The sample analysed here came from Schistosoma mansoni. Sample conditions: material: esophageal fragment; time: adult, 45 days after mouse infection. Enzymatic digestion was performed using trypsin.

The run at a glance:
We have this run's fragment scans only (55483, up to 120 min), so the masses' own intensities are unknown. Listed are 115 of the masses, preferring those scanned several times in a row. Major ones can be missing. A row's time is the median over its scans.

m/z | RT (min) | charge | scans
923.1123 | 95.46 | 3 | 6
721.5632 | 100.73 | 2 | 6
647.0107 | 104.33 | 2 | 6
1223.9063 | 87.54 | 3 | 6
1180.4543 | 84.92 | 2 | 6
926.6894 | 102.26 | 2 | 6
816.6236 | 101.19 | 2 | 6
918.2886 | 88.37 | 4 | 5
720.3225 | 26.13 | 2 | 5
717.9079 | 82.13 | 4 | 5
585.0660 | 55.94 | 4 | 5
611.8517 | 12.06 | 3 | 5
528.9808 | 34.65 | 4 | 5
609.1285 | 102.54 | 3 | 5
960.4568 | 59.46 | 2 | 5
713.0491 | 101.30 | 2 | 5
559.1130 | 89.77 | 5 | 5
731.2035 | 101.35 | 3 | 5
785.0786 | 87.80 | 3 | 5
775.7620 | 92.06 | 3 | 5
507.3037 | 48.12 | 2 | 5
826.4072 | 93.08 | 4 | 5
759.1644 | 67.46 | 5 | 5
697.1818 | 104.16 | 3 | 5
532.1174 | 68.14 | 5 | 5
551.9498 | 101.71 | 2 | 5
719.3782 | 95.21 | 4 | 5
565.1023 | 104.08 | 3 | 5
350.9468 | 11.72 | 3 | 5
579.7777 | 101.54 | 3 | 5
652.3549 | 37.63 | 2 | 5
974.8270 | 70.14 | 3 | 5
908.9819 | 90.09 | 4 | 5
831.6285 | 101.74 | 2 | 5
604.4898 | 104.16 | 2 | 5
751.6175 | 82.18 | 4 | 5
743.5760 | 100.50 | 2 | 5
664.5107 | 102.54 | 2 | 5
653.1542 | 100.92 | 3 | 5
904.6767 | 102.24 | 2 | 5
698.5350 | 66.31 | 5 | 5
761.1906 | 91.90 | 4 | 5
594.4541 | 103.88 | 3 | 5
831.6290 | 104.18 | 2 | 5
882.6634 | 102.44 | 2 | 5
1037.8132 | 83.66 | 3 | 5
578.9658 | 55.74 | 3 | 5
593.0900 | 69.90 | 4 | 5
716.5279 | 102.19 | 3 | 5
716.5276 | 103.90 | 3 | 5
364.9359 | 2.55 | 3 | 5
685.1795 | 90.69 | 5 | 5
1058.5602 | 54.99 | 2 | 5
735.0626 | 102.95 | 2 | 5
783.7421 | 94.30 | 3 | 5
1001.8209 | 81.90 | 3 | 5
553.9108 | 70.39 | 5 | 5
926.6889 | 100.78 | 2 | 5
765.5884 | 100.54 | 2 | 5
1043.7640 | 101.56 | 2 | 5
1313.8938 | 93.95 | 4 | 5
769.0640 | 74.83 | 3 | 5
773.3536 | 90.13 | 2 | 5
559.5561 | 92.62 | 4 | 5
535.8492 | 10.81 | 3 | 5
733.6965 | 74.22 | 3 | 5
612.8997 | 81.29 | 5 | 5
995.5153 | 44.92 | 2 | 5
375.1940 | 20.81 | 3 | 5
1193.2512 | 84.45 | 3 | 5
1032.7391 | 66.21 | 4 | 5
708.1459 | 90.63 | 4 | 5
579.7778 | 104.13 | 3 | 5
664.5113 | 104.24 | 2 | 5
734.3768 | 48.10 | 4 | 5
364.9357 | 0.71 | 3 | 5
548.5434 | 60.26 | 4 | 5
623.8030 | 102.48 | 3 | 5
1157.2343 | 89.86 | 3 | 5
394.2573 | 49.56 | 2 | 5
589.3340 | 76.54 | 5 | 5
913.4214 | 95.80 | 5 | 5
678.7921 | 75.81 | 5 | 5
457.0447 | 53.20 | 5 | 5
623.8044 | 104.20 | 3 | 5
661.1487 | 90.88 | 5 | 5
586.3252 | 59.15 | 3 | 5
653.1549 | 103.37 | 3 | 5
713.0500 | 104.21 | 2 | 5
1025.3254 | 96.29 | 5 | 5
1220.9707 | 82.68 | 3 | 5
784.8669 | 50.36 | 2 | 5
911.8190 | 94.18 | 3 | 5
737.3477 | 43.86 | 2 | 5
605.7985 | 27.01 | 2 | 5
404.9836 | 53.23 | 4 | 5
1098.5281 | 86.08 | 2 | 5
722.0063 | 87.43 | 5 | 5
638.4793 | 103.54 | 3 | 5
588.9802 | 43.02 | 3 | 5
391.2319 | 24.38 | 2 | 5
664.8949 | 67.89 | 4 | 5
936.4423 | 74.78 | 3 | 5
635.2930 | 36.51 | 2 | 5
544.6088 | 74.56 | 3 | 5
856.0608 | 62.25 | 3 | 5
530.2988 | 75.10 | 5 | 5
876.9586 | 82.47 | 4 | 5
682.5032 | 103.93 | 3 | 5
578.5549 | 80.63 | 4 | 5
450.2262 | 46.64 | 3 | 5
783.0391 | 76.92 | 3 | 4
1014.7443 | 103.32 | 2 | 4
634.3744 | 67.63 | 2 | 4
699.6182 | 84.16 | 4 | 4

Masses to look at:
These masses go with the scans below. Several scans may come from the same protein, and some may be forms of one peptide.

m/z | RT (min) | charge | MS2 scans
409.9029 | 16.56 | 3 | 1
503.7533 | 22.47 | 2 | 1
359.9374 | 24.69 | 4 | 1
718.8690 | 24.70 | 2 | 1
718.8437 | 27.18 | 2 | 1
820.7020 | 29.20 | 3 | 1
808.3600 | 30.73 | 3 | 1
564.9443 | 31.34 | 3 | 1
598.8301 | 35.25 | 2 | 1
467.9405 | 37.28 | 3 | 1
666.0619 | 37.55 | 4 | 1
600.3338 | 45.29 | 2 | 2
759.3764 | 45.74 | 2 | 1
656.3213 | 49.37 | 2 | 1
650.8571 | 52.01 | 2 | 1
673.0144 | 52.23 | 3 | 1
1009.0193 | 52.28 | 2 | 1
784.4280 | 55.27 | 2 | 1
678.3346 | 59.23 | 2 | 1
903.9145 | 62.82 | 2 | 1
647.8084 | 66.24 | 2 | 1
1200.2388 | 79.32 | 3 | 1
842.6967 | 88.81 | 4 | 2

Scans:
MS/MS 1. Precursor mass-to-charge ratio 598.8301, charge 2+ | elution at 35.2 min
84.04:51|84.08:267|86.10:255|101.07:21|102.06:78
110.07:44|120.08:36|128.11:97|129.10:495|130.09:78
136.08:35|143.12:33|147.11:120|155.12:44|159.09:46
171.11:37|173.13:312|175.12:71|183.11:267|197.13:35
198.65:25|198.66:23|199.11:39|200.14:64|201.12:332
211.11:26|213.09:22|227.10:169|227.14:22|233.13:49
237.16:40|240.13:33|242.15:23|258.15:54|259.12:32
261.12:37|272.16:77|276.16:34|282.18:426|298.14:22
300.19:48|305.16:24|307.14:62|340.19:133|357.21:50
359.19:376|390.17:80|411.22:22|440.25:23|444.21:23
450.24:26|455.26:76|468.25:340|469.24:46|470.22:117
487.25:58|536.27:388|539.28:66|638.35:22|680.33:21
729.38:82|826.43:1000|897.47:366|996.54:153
Marked peaks:
m/z 84.04: immonium E-H2O
m/z 84.08: immonium K-NH3
m/z 86.10: immonium L/I
m/z 101.07: immonium Q
m/z 102.06: immonium E
m/z 129.10: y1-H2O
m/z 130.09: y1-NH3
m/z 143.12: int VA-CO
m/z 147.11: y1
m/z 171.11: int VA
m/z 173.13: a2
m/z 183.11: b2-H2O
m/z 199.11: int PE-CO
m/z 201.12: b2
m/z 213.09: int PD
m/z 227.10: int PE
m/z 242.15: int IQ
m/z 272.16: int TVA
m/z 282.18: b3-H2O
m/z 298.14: int APE
m/z 300.19: b3
m/z 340.19: int PEI
m/z 359.19: y3
m/z 411.22: int APEI
m/z 468.25: int PEIQ
m/z 469.24: y4-H2O
m/z 470.22: y4-NH3
m/z 487.25: y4
m/z 680.33: int PEIQPD
m/z 729.38: y6
m/z 826.43: y7
m/z 897.47: y8
m/z 996.54: y9
Peptide: VTVAPEIQPDK (0.99)

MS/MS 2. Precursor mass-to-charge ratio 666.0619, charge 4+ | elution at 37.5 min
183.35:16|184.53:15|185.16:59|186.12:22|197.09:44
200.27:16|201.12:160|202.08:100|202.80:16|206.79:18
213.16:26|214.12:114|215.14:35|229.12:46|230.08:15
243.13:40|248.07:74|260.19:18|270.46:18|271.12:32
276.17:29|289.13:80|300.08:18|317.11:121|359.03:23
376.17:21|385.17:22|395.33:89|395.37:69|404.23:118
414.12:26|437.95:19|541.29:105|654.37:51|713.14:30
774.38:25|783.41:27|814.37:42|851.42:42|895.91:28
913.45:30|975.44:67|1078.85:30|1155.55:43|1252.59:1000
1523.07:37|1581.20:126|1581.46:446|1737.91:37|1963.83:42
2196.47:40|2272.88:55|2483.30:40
Marked peaks:
m/z 186.12: a2
m/z 197.09: b2-NH3
m/z 201.12: int DI-CO
m/z 202.08: int NS
m/z 214.12: b2
m/z 215.14: int EL-CO
m/z 229.12: int DI
m/z 230.08: int ND
m/z 243.13: int EL
m/z 248.07: int SC[+57.0215]
m/z 276.17: y2
m/z 289.13: int C[+57.0215]K
m/z 317.11: int SND
m/z 376.17: int SC[+57.0215]K
m/z 404.23: y3
m/z 541.29: y4
m/z 654.37: y5
m/z 783.41: y6
m/z 814.37: y13^2+
m/z 895.91: y14^2+
m/z 1155.55: y9
m/z 1252.59: y10
Peptide: VNSNDIDLYSC[+57.0215]KPNEEELHQTR (0.90)

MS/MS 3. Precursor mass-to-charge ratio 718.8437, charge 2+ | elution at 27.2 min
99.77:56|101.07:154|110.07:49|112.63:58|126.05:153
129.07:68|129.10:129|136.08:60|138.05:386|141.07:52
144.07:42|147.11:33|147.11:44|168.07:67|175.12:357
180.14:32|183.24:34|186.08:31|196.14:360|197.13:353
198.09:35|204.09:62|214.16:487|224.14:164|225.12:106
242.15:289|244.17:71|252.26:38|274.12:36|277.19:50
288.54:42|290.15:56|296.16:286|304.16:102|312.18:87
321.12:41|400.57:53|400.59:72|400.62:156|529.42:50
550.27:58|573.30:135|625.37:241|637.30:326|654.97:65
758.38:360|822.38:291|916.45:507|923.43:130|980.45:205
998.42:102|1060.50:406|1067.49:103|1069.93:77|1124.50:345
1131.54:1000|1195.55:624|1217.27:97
Marked peaks:
m/z 101.07: a1
m/z 129.07: int AG
m/z 175.12: y1
m/z 214.16: a2
m/z 224.14: b2-H2O
m/z 225.12: b2-NH3
m/z 242.15: b2
m/z 290.15: y2
m/z 296.16: b3-NH3
m/z 550.27: y4
m/z 573.30: y5-CH4SO
m/z 637.30: y5
m/z 758.38: y7-CH4SO
m/z 822.38: y7
m/z 916.45: y9-CH4SO
m/z 923.43: y8
m/z 980.45: y9
m/z 1060.50: y11-CH4SO
m/z 1067.49: y10
m/z 1124.50: y11
m/z 1131.54: y12-CH4SO
m/z 1195.55: y12
Peptide: QLAGSGTGQSLM[+15.9949]DR (0.99)

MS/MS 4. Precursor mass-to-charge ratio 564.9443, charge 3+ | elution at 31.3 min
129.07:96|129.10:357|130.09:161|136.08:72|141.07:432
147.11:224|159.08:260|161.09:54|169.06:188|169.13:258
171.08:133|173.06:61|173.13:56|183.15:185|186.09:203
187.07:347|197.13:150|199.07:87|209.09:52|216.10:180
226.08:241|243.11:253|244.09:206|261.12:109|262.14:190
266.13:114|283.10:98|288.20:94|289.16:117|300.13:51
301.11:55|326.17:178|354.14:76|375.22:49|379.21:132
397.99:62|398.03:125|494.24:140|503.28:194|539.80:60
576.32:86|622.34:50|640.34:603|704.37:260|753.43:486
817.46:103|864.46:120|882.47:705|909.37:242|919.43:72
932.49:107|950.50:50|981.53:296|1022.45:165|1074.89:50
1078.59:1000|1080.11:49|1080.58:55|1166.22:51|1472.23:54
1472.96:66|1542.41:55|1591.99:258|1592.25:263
Marked peaks:
m/z 129.10: y1-H2O
m/z 130.09: y1-NH3
m/z 147.11: y1
m/z 159.08: a2
m/z 169.06: b2-H2O
m/z 169.13: int PV-CO
m/z 173.06: int DG
m/z 186.09: int GQ
m/z 187.07: b2
m/z 197.13: int PV
m/z 216.10: a3
m/z 226.08: b3-H2O
m/z 243.11: int QN
m/z 244.09: b3
m/z 262.14: y2
m/z 266.13: int HQ
m/z 300.13: int GQN
m/z 301.11: int DGQ
m/z 326.17: int EPV
m/z 354.14: b4-H2O
m/z 375.22: y3
m/z 379.21: int IHQ
m/z 494.24: int HQID
m/z 503.28: y4
m/z 539.80: y9^2+
m/z 576.32: int PVEIH
m/z 640.34: y5
m/z 704.37: int PVEIHQ
m/z 753.43: y6
m/z 864.46: y7-H2O
m/z 882.47: y7
m/z 981.53: y8
m/z 1078.59: y9
Peptide: ADGQNEPVEIHQIDK (0.99)

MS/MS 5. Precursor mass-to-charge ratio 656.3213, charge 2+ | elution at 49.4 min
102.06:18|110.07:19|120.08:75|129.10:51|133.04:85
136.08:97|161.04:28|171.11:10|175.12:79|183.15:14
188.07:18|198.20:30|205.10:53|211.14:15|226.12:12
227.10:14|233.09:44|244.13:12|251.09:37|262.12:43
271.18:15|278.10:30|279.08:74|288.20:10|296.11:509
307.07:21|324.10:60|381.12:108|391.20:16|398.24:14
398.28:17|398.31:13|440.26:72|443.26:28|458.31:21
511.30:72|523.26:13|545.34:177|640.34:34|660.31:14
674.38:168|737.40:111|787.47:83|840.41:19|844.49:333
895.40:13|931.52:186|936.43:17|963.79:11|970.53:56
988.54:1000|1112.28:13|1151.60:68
Marked peaks:
m/z 102.06: immonium E
m/z 133.04: a1
m/z 136.08: immonium Y
m/z 171.11: int GL
m/z 175.12: y1
m/z 271.18: y2-NH3
m/z 288.20: y2
m/z 296.11: a2
m/z 324.10: b2
m/z 381.12: b3
m/z 458.31: y4
m/z 545.34: y5
m/z 674.38: y6
m/z 787.47: y7
m/z 844.49: y8
m/z 931.52: y9
m/z 970.53: y10-H2O
m/z 988.54: y10
m/z 1151.60: y11
Peptide: C[+57.0215]YGSGLESGLLR (0.99)

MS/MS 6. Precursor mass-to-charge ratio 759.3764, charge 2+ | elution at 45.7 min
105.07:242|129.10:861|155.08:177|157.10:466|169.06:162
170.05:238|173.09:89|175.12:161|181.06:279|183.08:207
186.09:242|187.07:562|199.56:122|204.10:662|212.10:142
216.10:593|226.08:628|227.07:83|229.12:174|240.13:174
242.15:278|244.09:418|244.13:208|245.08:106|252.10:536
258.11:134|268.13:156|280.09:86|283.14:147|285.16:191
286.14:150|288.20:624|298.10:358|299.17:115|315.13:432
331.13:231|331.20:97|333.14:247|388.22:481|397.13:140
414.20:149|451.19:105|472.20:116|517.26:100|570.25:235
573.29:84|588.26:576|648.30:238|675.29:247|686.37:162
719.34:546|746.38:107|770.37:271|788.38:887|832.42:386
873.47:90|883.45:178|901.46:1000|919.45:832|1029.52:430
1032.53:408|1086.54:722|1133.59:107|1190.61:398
Marked peaks:
m/z 186.09: y2-H2O
m/z 187.07: y2-NH3
m/z 204.10: y2
m/z 216.10: b2
m/z 268.13: int GVE-H2O
m/z 285.16: int QGV
m/z 286.14: int GVE
m/z 299.17: int LQG
m/z 315.13: y3-H2O
m/z 331.13: b3
m/z 333.14: y3
m/z 414.20: y4-H2O
m/z 472.20: y5-NH3
m/z 570.25: b5-H2O
m/z 588.26: b5
m/z 675.29: b6
m/z 770.37: b7-H2O
m/z 788.38: b7
m/z 873.47: a8
m/z 883.45: b8-H2O
m/z 901.46: b8
m/z 1029.52: b9
m/z 1086.54: b10
Peptide: SQDKESLLQGVENA (0.99)

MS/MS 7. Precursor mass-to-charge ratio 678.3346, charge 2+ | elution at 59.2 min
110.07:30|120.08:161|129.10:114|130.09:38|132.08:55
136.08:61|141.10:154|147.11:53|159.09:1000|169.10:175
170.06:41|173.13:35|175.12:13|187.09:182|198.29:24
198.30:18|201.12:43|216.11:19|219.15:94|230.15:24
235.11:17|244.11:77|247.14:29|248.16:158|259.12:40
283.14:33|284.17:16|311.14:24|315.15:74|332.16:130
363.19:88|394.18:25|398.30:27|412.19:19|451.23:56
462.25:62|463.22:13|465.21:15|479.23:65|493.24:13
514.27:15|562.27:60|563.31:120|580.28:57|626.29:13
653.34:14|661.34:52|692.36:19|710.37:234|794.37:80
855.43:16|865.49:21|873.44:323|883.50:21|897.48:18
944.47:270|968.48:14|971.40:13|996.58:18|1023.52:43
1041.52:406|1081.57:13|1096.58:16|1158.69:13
Marked peaks:
m/z 120.08: immonium F
m/z 129.10: y1-H2O
m/z 130.09: y1-NH3
m/z 136.08: immonium Y
m/z 141.10: int PA-CO
m/z 147.11: y1
m/z 159.09: immonium W
m/z 169.10: int PA
m/z 173.13: int TV-CO
m/z 201.12: int TV
m/z 216.11: int GW-CO
m/z 230.15: y2-H2O
m/z 235.11: int AY
m/z 244.11: int GW
m/z 248.16: y2
m/z 283.14: int YF-CO
m/z 311.14: int YF
m/z 315.15: b3
m/z 332.16: int PAY
m/z 363.19: y3
m/z 462.25: y4
m/z 463.22: int FTVD
m/z 479.23: int PAYF
m/z 563.31: y5
m/z 580.28: int PAYFT
m/z 692.36: y6-H2O
m/z 710.37: y6
m/z 855.43: y7-H2O
m/z 873.44: y7
m/z 944.47: y8
m/z 1023.52: y9-H2O
m/z 1041.52: y9
Peptide: AGWPAYFTVDTK (0.99)

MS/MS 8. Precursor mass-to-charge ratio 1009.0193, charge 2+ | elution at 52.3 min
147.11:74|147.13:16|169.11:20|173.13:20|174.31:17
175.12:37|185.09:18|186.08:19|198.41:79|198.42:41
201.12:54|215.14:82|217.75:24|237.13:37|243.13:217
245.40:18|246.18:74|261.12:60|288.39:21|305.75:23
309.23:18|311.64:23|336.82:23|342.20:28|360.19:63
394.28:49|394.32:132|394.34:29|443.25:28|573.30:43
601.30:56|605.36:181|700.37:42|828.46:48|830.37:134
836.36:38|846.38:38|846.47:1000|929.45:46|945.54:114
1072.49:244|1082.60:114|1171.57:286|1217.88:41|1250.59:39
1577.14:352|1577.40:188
Marked peaks:
m/z 147.11: y1
m/z 173.13: int VT-CO
m/z 185.09: int SP
m/z 201.12: int VT
m/z 215.14: a2
m/z 237.13: int VH
m/z 243.13: b2
m/z 246.18: y2
m/z 261.12: int PY
m/z 342.20: b3
m/z 360.19: int PYV
m/z 443.25: b4
m/z 601.30: int PGSPYV
m/z 605.36: y5
m/z 828.46: y8-H2O
m/z 836.36: b7
m/z 846.47: y8
m/z 945.54: y9
m/z 1072.49: b9
m/z 1082.60: y10
m/z 1171.57: b10
m/z 1250.59: b11-H2O
Peptide: IEVTYDDVHVPGSPYVVK (0.99)

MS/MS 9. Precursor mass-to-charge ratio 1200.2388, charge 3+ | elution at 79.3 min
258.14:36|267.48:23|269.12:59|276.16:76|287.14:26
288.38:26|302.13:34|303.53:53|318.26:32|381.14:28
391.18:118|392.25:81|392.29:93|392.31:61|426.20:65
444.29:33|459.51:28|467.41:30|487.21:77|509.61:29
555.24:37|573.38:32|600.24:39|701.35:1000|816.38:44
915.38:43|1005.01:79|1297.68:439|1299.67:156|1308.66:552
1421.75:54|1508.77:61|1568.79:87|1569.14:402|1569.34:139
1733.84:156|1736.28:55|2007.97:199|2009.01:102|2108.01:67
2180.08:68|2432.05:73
Marked peaks:
m/z 258.14: y2-H2O
m/z 269.12: b3-H2O
m/z 276.16: y2
m/z 287.14: b3
m/z 302.13: int ATE
m/z 391.18: y3
m/z 426.20: int VDPN
m/z 487.21: b5
m/z 555.24: int PNVDE
m/z 600.24: b6-H2O
m/z 701.35: y6
m/z 816.38: y7
m/z 1005.01: y17^2+
m/z 1733.84: y31-H2O^2+
m/z 2009.01: y17
m/z 2180.08: b20-H2O
Peptide: NATEAMTAADDWLSIPQLIRPEEMVDPNVDEK (0.60)

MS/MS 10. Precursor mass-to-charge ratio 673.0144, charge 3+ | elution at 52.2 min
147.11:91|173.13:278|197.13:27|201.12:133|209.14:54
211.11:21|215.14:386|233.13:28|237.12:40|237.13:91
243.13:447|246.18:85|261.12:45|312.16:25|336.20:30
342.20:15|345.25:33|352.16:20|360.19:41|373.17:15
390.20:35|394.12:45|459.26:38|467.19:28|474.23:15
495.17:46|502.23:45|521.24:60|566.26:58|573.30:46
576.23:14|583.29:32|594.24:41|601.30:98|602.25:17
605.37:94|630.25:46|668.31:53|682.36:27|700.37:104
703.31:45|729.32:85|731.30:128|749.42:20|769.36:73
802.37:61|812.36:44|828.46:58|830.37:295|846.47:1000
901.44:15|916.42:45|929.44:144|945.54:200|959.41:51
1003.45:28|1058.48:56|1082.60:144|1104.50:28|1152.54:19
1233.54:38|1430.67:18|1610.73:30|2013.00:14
Same neutral mass as scan 8, at another charge and at about the same time. Shared peaks include scan 8's b2, b3, y1, y2, y5, y8, y9 and y10.
Marked peaks:
m/z 147.11: y1
m/z 173.13: y3^2+
m/z 197.13: int VP
m/z 209.14: int VH-CO
m/z 215.14: a2
m/z 233.13: int PY-CO
m/z 237.13: int VH
m/z 243.13: b2
m/z 246.18: y2
m/z 261.12: int PY
m/z 336.20: int VHV
m/z 342.20: b3
m/z 345.25: y3
m/z 352.16: int DVH
m/z 360.19: int PYV
m/z 394.12: int YDD
m/z 459.26: int PYVV
m/z 467.19: int DDVH
m/z 495.17: int TYDD
m/z 502.23: int PGSPY
m/z 601.30: int PGSPYV
m/z 605.37: y5
m/z 749.42: y7
m/z 828.46: y8-H2O
m/z 846.47: y8
m/z 945.54: y9
m/z 1082.60: y10
Peptide: IEVTYDDVHVPGSPYVVK (0.99)
Likely also present: SLLNDNKETSFTFMNEK (3+, m/z 673.32): b2 201.12, y3 390.20, y4 521.24, y5 668.31, y6 769.36, y7 916.42, y9 1104.50, y10 1233.54

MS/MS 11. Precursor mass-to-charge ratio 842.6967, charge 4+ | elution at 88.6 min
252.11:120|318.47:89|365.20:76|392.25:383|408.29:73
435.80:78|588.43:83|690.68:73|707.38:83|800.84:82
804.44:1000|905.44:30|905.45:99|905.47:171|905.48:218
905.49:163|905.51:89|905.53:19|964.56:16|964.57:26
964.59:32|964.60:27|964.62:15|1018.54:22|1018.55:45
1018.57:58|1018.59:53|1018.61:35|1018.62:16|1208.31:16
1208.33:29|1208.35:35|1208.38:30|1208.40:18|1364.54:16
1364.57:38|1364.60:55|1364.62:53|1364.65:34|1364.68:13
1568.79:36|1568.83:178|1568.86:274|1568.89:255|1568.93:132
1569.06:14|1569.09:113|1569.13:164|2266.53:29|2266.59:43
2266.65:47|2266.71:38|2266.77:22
Marked peaks:
m/z 252.11: b2
m/z 365.20: b3
m/z 707.38: y6
m/z 804.44: y7
m/z 905.48: y8
m/z 1018.57: y9
m/z 1364.60: b12
Peptide: NHIEPSDDSQLQKVFGIILSQITPFGSLQR (0.60)

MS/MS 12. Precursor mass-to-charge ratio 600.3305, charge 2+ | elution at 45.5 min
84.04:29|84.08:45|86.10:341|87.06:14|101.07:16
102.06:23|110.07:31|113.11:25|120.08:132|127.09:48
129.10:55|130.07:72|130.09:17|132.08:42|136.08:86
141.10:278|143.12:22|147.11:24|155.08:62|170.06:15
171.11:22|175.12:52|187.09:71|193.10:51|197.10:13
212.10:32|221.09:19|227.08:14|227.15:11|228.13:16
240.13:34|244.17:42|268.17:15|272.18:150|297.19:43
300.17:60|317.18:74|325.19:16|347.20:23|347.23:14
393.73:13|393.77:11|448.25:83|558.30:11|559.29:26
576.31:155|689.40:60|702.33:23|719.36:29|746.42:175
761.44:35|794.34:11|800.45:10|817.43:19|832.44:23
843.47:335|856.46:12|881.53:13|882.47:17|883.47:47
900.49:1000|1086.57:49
Marked peaks:
m/z 84.04: immonium Q-NH3
m/z 86.10: immonium L/I
m/z 101.07: immonium Q
m/z 127.09: int GP-CO
m/z 143.12: int GL-CO
m/z 155.08: int GP
m/z 171.11: int GL
m/z 175.12: y1
m/z 212.10: int GPG
m/z 268.17: int PGL
m/z 272.18: a2
m/z 300.17: b2
m/z 325.19: int GPGL
m/z 347.20: y3
m/z 448.25: y4
m/z 558.30: y5-H2O
m/z 559.29: y5-NH3
m/z 576.31: y5
m/z 689.40: y6
m/z 746.42: y7
m/z 843.47: y8
m/z 882.47: y9-H2O
m/z 883.47: y9-NH3
m/z 900.49: y9
m/z 1086.57: y10
Peptide: LWGPGLQTATR (0.99)

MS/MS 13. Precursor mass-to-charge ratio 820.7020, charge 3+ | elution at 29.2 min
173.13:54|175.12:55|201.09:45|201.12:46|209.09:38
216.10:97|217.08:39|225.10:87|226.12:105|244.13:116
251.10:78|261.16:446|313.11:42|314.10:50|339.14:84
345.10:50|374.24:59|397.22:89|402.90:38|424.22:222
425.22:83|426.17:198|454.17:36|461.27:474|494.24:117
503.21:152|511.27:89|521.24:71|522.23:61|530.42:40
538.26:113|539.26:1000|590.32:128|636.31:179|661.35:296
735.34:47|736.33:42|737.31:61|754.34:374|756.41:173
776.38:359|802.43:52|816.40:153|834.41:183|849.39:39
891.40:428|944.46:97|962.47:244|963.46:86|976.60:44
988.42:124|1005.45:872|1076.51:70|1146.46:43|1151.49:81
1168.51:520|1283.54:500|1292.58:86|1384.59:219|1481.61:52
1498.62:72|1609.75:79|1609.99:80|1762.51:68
Marked peaks:
m/z 173.13: a2
m/z 201.09: int AE
m/z 201.12: b2
m/z 216.10: int NT
m/z 217.08: int TD
m/z 225.10: int SH
m/z 244.13: y2-NH3
m/z 261.16: y2
m/z 339.14: int SHN
m/z 345.10: int NDD
m/z 374.24: y3
m/z 397.22: a4
m/z 424.22: int PPTQ
m/z 425.22: b4
m/z 426.17: int SSHN
m/z 461.27: y4
m/z 511.27: a5
m/z 521.24: b5-H2O
m/z 522.23: b5-NH3
m/z 538.26: int PPTQN
m/z 539.26: b5
m/z 590.32: y5
m/z 636.31: b6
m/z 661.35: y6
m/z 776.38: y7
m/z 816.40: b8-H2O
m/z 834.41: b8
m/z 891.40: y8
m/z 944.46: b9-H2O
m/z 962.47: b9
m/z 988.42: y9-NH3
m/z 1005.45: y9
m/z 1076.51: b10
m/z 1151.49: y10-NH3
m/z 1168.51: y10
m/z 1283.54: y11
m/z 1292.58: b12
m/z 1384.59: y12
m/z 1481.61: y13-NH3
m/z 1498.62: y13
Peptide: ISSHNPPTQNTDYNDDAESINK (0.99)

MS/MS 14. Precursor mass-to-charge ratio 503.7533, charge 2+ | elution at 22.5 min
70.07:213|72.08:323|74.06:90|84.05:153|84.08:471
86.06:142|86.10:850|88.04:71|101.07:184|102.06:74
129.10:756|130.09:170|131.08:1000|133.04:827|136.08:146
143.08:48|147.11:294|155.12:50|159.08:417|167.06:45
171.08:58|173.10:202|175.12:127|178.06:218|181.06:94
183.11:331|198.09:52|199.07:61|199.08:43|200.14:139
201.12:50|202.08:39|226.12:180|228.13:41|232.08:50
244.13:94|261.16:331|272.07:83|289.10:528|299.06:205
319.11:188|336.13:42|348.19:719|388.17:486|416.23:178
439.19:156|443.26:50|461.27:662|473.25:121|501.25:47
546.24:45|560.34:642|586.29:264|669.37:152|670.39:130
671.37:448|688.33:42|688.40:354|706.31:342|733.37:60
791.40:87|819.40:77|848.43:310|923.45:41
Marked peaks:
m/z 72.08: immonium V
m/z 84.05: immonium Q-NH3
m/z 84.08: immonium K-NH3
m/z 86.10: immonium L/I
m/z 101.07: immonium Q
m/z 129.10: y1-H2O
m/z 130.09: y1-NH3
m/z 131.08: a2
m/z 133.04: immonium C(cam)
m/z 147.11: y1
m/z 159.08: b2
m/z 183.11: int LS-H2O
m/z 200.14: int QV-CO
m/z 201.12: int LS
m/z 202.08: int SN
m/z 228.13: int QV
m/z 232.08: int AC[+57.0215]
m/z 244.13: y2-NH3
m/z 261.16: y2
m/z 289.10: int C[+57.0215]Q
m/z 319.11: b3
m/z 348.19: y3
m/z 388.17: int C[+57.0215]QV
m/z 443.26: y4-H2O
m/z 461.27: y4
m/z 501.25: int C[+57.0215]QVL
m/z 546.24: b5
m/z 560.34: y5
m/z 670.39: y6-H2O
m/z 671.37: y6-NH3
m/z 688.40: y6
m/z 848.43: y7
Peptide: SAC[+57.0215]QVLSNK (0.99)

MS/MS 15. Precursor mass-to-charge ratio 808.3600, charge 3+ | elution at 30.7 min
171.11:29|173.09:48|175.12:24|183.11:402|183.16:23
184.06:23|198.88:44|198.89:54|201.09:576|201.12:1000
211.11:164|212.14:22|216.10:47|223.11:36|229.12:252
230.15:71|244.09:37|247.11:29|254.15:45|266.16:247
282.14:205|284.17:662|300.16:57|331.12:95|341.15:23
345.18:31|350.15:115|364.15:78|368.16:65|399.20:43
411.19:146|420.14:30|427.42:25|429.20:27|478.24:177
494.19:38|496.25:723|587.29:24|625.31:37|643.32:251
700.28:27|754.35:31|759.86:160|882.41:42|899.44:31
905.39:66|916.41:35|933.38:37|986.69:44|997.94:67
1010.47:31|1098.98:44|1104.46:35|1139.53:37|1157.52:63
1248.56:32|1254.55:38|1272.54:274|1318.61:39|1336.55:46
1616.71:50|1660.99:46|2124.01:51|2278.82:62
Marked peaks:
m/z 171.11: int VA
m/z 173.09: int AE-CO
m/z 201.09: int AE
m/z 201.12: a2
m/z 211.11: b2-H2O
m/z 212.14: int TK-H2O
m/z 216.10: int SQ
m/z 229.12: b2
m/z 230.15: int TK
m/z 244.09: int QD
m/z 266.16: y2-H2O
m/z 282.14: b3-H2O
m/z 284.17: y2
m/z 300.16: b3
m/z 331.12: int SQD
m/z 345.18: int DTK
m/z 350.15: int PDH
m/z 364.15: int AEY
m/z 399.20: y3
m/z 411.19: b4-H2O
m/z 429.20: b4
m/z 478.24: y4-H2O
m/z 494.19: int YSQD
m/z 496.25: y4
m/z 625.31: y5-H2O
m/z 643.32: y5
m/z 754.35: y6-NH3
m/z 882.41: y7-NH3
m/z 899.44: y7
m/z 916.41: y15^2+
m/z 997.94: y16^2+
m/z 1010.47: y8-H2O
m/z 1157.52: y9
m/z 1272.54: y10
m/z 1616.71: y13
Peptide: EVAEYSQDTKDEEQQFPDHK (0.99)

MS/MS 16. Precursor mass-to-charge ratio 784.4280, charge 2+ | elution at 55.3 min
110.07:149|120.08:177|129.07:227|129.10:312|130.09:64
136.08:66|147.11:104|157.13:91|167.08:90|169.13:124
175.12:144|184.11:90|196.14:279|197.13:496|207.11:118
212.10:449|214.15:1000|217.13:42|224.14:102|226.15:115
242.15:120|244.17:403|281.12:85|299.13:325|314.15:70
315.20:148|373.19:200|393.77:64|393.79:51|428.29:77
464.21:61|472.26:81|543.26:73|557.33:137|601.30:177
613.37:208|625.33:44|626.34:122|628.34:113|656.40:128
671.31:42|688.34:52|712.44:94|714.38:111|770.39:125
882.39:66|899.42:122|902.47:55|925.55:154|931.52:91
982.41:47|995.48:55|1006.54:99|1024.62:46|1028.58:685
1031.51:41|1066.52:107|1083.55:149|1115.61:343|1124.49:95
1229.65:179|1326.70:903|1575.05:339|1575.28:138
Marked peaks:
m/z 120.08: immonium F
m/z 129.10: y1-H2O
m/z 130.09: y1-NH3
m/z 147.11: y1
m/z 184.11: int PN-CO
m/z 212.10: int PN
m/z 214.15: a2
m/z 224.14: b2-H2O
m/z 226.15: y2-H2O
m/z 242.15: b2
m/z 244.17: y2
m/z 281.12: int PNS-H2O
m/z 299.13: int PNS
m/z 315.20: y3
m/z 373.19: int PFQ
m/z 428.29: y4
m/z 472.26: int PFQV
m/z 543.26: int PNSPF
m/z 557.33: y5
m/z 601.30: int PFQVE
m/z 656.40: y6
m/z 671.31: int PNSPFQ
m/z 714.38: int PFQVEI
m/z 931.52: y8
m/z 1028.58: y9
m/z 1115.61: y10
m/z 1229.65: y11
m/z 1326.70: y12
Peptide: QIPNSPFQVEIAPK (0.99)

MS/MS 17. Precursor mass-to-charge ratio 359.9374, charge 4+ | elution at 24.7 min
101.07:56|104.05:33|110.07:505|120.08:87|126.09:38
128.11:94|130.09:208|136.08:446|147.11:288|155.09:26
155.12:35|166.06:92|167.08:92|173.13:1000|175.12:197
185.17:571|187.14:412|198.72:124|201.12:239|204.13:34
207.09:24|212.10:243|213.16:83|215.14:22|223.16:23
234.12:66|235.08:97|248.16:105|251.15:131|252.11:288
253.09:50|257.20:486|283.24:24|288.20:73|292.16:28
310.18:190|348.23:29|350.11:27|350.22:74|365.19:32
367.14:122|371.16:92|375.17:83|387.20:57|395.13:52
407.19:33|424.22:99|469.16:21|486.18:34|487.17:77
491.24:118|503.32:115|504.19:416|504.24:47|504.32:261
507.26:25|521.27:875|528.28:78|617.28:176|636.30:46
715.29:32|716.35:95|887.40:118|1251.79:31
Marked peaks:
m/z 110.07: immonium H
m/z 130.09: y1-NH3
m/z 136.08: immonium Y
m/z 147.11: y1
m/z 173.13: a2
m/z 185.17: int LV-CO
m/z 201.12: b2
m/z 212.10: int PN
m/z 213.16: int LV
m/z 223.16: int IH-CO
m/z 251.15: int IH
m/z 252.11: int HN
m/z 253.09: int HD
m/z 292.16: y2-H2O
m/z 310.18: y2
m/z 350.22: int VIH
m/z 365.19: int IHN
m/z 367.14: int NHD
m/z 375.17: int PNY
m/z 407.19: y3-NH3
m/z 424.22: y3
m/z 504.19: int HNHD
m/z 504.24: y4-NH3
m/z 507.26: b9^2+
m/z 521.27: y4
m/z 636.30: y5
m/z 887.40: y7
Peptide: SLVIHNHDPNYK (0.99)

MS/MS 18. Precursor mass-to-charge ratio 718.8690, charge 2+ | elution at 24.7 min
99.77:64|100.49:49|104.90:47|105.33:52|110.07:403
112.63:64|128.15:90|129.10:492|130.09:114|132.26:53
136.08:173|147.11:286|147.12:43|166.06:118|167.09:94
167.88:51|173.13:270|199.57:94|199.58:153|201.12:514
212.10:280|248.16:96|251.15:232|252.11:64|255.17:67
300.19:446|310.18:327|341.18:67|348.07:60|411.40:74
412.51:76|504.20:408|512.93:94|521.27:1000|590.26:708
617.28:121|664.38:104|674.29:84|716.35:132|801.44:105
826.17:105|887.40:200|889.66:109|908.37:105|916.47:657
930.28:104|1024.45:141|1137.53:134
The same neutral mass as scan 17, in a different charge state and at about the same time. Shared peaks include scan 17's b2, y1, y2, y4 and y7.
Marked peaks:
m/z 110.07: immonium H
m/z 129.10: y1-H2O
m/z 130.09: y1-NH3
m/z 136.08: immonium Y
m/z 147.11: y1
m/z 173.13: a2
m/z 201.12: b2
m/z 212.10: int PN
m/z 251.15: int IH
m/z 252.11: int HN
m/z 300.19: b3
m/z 310.18: y2
m/z 504.20: int HNHD
m/z 521.27: y4
m/z 664.38: b6
m/z 801.44: b7
m/z 887.40: y7
m/z 916.47: b8
m/z 1024.45: y8
m/z 1137.53: y9
Peptide: SLVIHNHDPNYK (0.99)

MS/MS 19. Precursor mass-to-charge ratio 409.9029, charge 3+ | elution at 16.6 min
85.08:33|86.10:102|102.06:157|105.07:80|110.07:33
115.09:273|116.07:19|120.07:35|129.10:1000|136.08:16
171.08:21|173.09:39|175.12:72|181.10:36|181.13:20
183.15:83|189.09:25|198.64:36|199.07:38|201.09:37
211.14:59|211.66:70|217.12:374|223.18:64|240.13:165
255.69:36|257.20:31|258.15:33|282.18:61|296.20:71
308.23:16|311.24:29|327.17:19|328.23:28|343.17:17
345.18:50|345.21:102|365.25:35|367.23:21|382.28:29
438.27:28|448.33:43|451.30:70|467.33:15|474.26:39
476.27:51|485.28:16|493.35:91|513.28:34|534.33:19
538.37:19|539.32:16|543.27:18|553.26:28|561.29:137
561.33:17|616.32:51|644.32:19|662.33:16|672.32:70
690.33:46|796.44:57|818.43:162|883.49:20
Marked peaks:
m/z 86.10: immonium L/I
m/z 102.06: y1-H2O
m/z 120.07: y1
m/z 129.10: b2^2+
m/z 173.09: int AE-CO
m/z 183.15: int PL-CO
m/z 201.09: int AE
m/z 211.14: int PL
m/z 217.12: y2
m/z 240.13: int EK-H2O
m/z 257.20: b2
m/z 258.15: int EK
m/z 282.18: int PLA
m/z 327.17: int SEK-H2O
m/z 345.18: int SEK
m/z 345.21: y3
m/z 467.33: b4
m/z 474.26: y4
m/z 538.37: b5
m/z 543.27: y5-H2O
m/z 561.29: y5
m/z 672.32: y6-H2O
m/z 690.33: y6
m/z 883.49: b8
Peptide: KKPLAESEKPT (0.99)
Likely also present: RADAVMR (2+, m/z 409.72): y1 175.12, b3 343.17, y4 476.27, b5 513.28, b6 644.32, y6 662.33

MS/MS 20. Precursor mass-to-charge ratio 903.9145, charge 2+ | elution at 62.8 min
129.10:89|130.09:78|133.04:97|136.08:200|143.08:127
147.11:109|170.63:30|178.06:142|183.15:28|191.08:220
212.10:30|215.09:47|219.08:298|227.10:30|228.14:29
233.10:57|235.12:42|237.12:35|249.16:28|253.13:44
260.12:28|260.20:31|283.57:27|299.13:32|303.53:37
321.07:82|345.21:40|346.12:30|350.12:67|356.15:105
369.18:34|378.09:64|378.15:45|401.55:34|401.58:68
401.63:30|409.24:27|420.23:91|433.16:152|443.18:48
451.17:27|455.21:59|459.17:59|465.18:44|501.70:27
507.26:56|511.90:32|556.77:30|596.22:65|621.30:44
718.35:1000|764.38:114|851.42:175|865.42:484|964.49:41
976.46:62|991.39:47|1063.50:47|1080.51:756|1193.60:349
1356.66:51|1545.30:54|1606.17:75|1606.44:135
Marked peaks:
m/z 129.10: y1-H2O
m/z 130.09: y1-NH3
m/z 133.04: immonium C(cam)
m/z 136.08: immonium Y
m/z 147.11: y1
m/z 191.08: a2
m/z 212.10: int PN
m/z 215.09: int MT-H2O
m/z 219.08: b2
m/z 233.10: int MT
m/z 260.20: y2
m/z 299.13: int PNS
m/z 350.12: b3
m/z 420.23: y3
m/z 433.16: b4-H2O
m/z 451.17: b4
m/z 459.17: int PNSC[+57.0215]
m/z 507.26: y4
m/z 596.22: b5-H2O
m/z 621.30: y5
m/z 718.35: y6
m/z 865.42: y7
m/z 976.46: y8-NH3
m/z 1080.51: y9
m/z 1193.60: y10
m/z 1356.66: y11
Peptide: SMMTYISQFPNSC[+57.0215]LK (0.99)

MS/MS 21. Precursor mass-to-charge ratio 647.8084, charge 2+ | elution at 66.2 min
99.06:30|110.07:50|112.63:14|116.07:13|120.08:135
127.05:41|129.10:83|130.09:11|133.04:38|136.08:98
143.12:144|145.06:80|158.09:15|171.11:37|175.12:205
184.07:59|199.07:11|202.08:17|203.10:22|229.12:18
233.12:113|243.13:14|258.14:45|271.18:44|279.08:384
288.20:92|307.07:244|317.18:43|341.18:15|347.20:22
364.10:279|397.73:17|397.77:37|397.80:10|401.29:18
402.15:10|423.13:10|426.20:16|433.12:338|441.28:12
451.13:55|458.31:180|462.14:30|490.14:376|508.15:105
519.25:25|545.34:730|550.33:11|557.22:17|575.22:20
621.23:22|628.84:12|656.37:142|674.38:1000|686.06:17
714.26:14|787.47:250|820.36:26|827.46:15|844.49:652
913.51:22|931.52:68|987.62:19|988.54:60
Against scan 5, this peptide measures about 17.03 Da lighter. Recurring here: that scan's y2, y4, y5, y6, y7, y8, y9 and y10. Moved by the same mass: scan 5's b2 to 307.07, b3 to 364.10.
Marked peaks:
m/z 127.05: int GS-H2O
m/z 136.08: immonium Y
m/z 143.12: int GL-CO
m/z 145.06: int GS
m/z 158.09: y1-NH3
m/z 171.11: int GL
m/z 175.12: y1
m/z 184.07: int GSG-H2O
m/z 202.08: int GSG
m/z 243.13: int LE
m/z 258.14: int SGL
m/z 271.18: y2-NH3
m/z 279.08: a2
m/z 288.20: y2
m/z 307.07: b2
m/z 364.10: b3
m/z 401.29: y3
m/z 423.13: a4
m/z 433.12: b4-H2O
m/z 441.28: y4-NH3
m/z 451.13: b4
m/z 458.31: y4
m/z 490.14: b5-H2O
m/z 508.15: b5
m/z 545.34: y5
m/z 621.23: b6
m/z 656.37: y6-H2O
m/z 674.38: y6
m/z 787.47: y7
m/z 827.46: y8-NH3
m/z 844.49: y8
m/z 913.51: y9-H2O
m/z 931.52: y9
m/z 988.54: y10
Peptide: C[+39.9949]YGSGLESGLLR (0.75)

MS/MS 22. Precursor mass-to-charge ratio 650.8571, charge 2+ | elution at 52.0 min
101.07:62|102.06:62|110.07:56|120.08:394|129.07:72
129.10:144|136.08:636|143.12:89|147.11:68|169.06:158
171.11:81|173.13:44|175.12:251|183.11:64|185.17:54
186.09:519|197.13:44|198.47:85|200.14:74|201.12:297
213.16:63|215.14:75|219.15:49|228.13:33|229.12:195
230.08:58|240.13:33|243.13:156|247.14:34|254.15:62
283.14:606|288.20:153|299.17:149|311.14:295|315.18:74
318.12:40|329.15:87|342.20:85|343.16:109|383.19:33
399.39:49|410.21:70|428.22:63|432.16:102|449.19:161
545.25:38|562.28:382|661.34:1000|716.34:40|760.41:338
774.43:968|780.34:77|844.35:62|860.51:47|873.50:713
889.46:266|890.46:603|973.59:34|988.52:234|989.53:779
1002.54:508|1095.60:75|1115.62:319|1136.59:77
Marked peaks:
m/z 101.07: immonium Q
m/z 102.06: immonium E
m/z 169.06: b2-NH3
m/z 175.12: y1
m/z 185.17: int VL-CO
m/z 186.09: b2
m/z 200.14: int IN-CO
m/z 201.12: int EV-CO
m/z 213.16: int VL
m/z 215.14: int LE-CO
m/z 228.13: int IN
m/z 229.12: int EV
m/z 243.13: int LE
m/z 299.17: b3
m/z 318.12: y2-NH3
m/z 342.20: int LEV
m/z 410.21: b4-H2O
m/z 428.22: b4
m/z 432.16: y3-NH3
m/z 449.19: y3
m/z 545.25: y4-NH3
m/z 562.28: y4
m/z 661.34: y5
m/z 774.43: y6
m/z 873.50: y7
m/z 1002.54: y8
m/z 1115.62: y9
Peptide: GQLEVLVINC[+57.0215]R (0.99)

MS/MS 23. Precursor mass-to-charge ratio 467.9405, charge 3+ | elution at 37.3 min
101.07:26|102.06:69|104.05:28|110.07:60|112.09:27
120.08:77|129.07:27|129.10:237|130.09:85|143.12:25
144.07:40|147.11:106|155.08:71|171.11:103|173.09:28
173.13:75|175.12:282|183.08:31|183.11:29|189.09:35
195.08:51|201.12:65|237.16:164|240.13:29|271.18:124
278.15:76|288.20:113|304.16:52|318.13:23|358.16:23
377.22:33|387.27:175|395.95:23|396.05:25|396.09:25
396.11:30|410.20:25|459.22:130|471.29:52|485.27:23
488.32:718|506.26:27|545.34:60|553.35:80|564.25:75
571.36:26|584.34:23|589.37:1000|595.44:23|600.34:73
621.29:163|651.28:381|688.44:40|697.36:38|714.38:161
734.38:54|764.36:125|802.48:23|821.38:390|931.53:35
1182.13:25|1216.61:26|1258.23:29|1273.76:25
Marked peaks:
m/z 101.07: immonium Q
m/z 102.06: immonium E
m/z 112.09: immonium R-NH3
m/z 173.13: int VT-CO
m/z 175.12: y1
m/z 183.11: int VT-H2O
m/z 201.12: int VT
m/z 271.18: y2-NH3
m/z 288.20: y2
m/z 387.27: y3
m/z 471.29: b4
m/z 485.27: int KLEN
m/z 488.32: y4
m/z 571.36: y5-H2O
m/z 589.37: y5
m/z 600.34: b5
m/z 688.44: y6
m/z 697.36: b6-NH3
m/z 714.38: b6
m/z 802.48: y7
m/z 931.53: y8
Peptide: TQKLENVTTVLR (0.99)
Likely also present: LGLSMEER (2+, m/z 467.74): b2 171.11, y2 304.16, y4 564.25, y5 651.28, y6 764.36, y7 821.38

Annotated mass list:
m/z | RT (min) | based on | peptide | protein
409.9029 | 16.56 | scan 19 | KKPLAESEKPT | Putative phosphatidylinositol-binding clathrin assembly protein (A0A3Q0KRJ1)
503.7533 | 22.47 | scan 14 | SAC[+57.0215]QVLSNK | Filamin-related (A0A5K4F659)
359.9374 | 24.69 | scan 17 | SLVIHNHDPNYK | Putative lung seven transmembrane receptor (A0A3Q0KSQ0)
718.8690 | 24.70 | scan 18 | SLVIHNHDPNYK | Putative lung seven transmembrane receptor (A0A3Q0KSQ0)
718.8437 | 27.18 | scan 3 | QLAGSGTGQSLM[+15.9949]DR | Putative phosphatidylinositol-binding clathrin assembly protein (A0A3Q0KRJ1)
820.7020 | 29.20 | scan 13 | ISSHNPPTQNTDYNDDAESINK | Putative phosphatidylinositol-binding clathrin assembly protein (A0A3Q0KRJ1)
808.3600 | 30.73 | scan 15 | EVAEYSQDTKDEEQQFPDHK | Putative lung seven transmembrane receptor (A0A3Q0KSQ0)
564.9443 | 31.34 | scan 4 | ADGQNEPVEIHQIDK | Filamin-related (A0A5K4F659)
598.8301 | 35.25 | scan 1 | VTVAPEIQPDK | Filamin-related (A0A5K4F659)
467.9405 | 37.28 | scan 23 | TQKLENVTTVLR | Filamin-related (A0A5K4F659)
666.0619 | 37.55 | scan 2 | VNSNDIDLYSC[+57.0215]KPNEEELHQTR | Filamin-related (A0A5K4F659)
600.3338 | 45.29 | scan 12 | LWGPGLQTATR | Filamin-related (A0A5K4F659)
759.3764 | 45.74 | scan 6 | SQDKESLLQGVENA | Putative lung seven transmembrane receptor (A0A3Q0KSQ0)
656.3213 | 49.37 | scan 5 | C[+57.0215]YGSGLESGLLR | Filamin-related (A0A5K4F659)
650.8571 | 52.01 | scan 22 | GQLEVLVINC[+57.0215]R | Filamin-related (A0A5K4F659)
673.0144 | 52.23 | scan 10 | IEVTYDDVHVPGSPYVVK | Filamin-related (A0A5K4F659)
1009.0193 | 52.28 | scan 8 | IEVTYDDVHVPGSPYVVK | Filamin-related (A0A5K4F659)
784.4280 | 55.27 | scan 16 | QIPNSPFQVEIAPK | Filamin-related (A0A5K4F659)
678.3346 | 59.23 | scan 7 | AGWPAYFTVDTK | Filamin-related (A0A5K4F659)
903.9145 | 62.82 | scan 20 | SMMTYISQFPNSC[+57.0215]LK | Filamin-related (A0A5K4F659)
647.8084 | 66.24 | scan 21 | C[+39.9949]YGSGLESGLLR (uncertain) | Filamin-related (A0A5K4F659), if the peptide is right
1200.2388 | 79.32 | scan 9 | NATEAMTAADDWLSIPQLIRPEEMVDPNVDEK (uncertain) | Filamin-related (A0A5K4F659), if the peptide is right
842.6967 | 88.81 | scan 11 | NHIEPSDDSQLQKVFGIILSQITPFGSLQR (uncertain) | Putative lung seven transmembrane receptor (A0A3Q0KSQ0), if the peptide is right

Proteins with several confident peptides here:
- Scans 1, 2, 4, 5, 7, 8, 10, 12, 14, 16, 20, 22 and 23: 12 peptides of Filamin-related (A0A5K4F659). These scans cover residues 93-104, 254-268, 312-322, 464-477, 523-537, 771-781, 784-794, 992-1013, 1329-1337, 1480-1503 and 1558-1575 of its 2723 residues. Scans 9 and 21 may belong here too.
- Scans 3, 13 and 19: 3 peptides of Putative phosphatidylinositol-binding clathrin assembly protein (A0A3Q0KRJ1). These scans cover residues 12-25, 346-367 and 728-738 of its 738 residues.
- Scans 6, 15, 17 and 18: 3 peptides of Putative lung seven transmembrane receptor (A0A3Q0KSQ0). These scans cover residues 104-115, 199-218 and 617-630 of its 630 residues. Scan 11 may belong here too.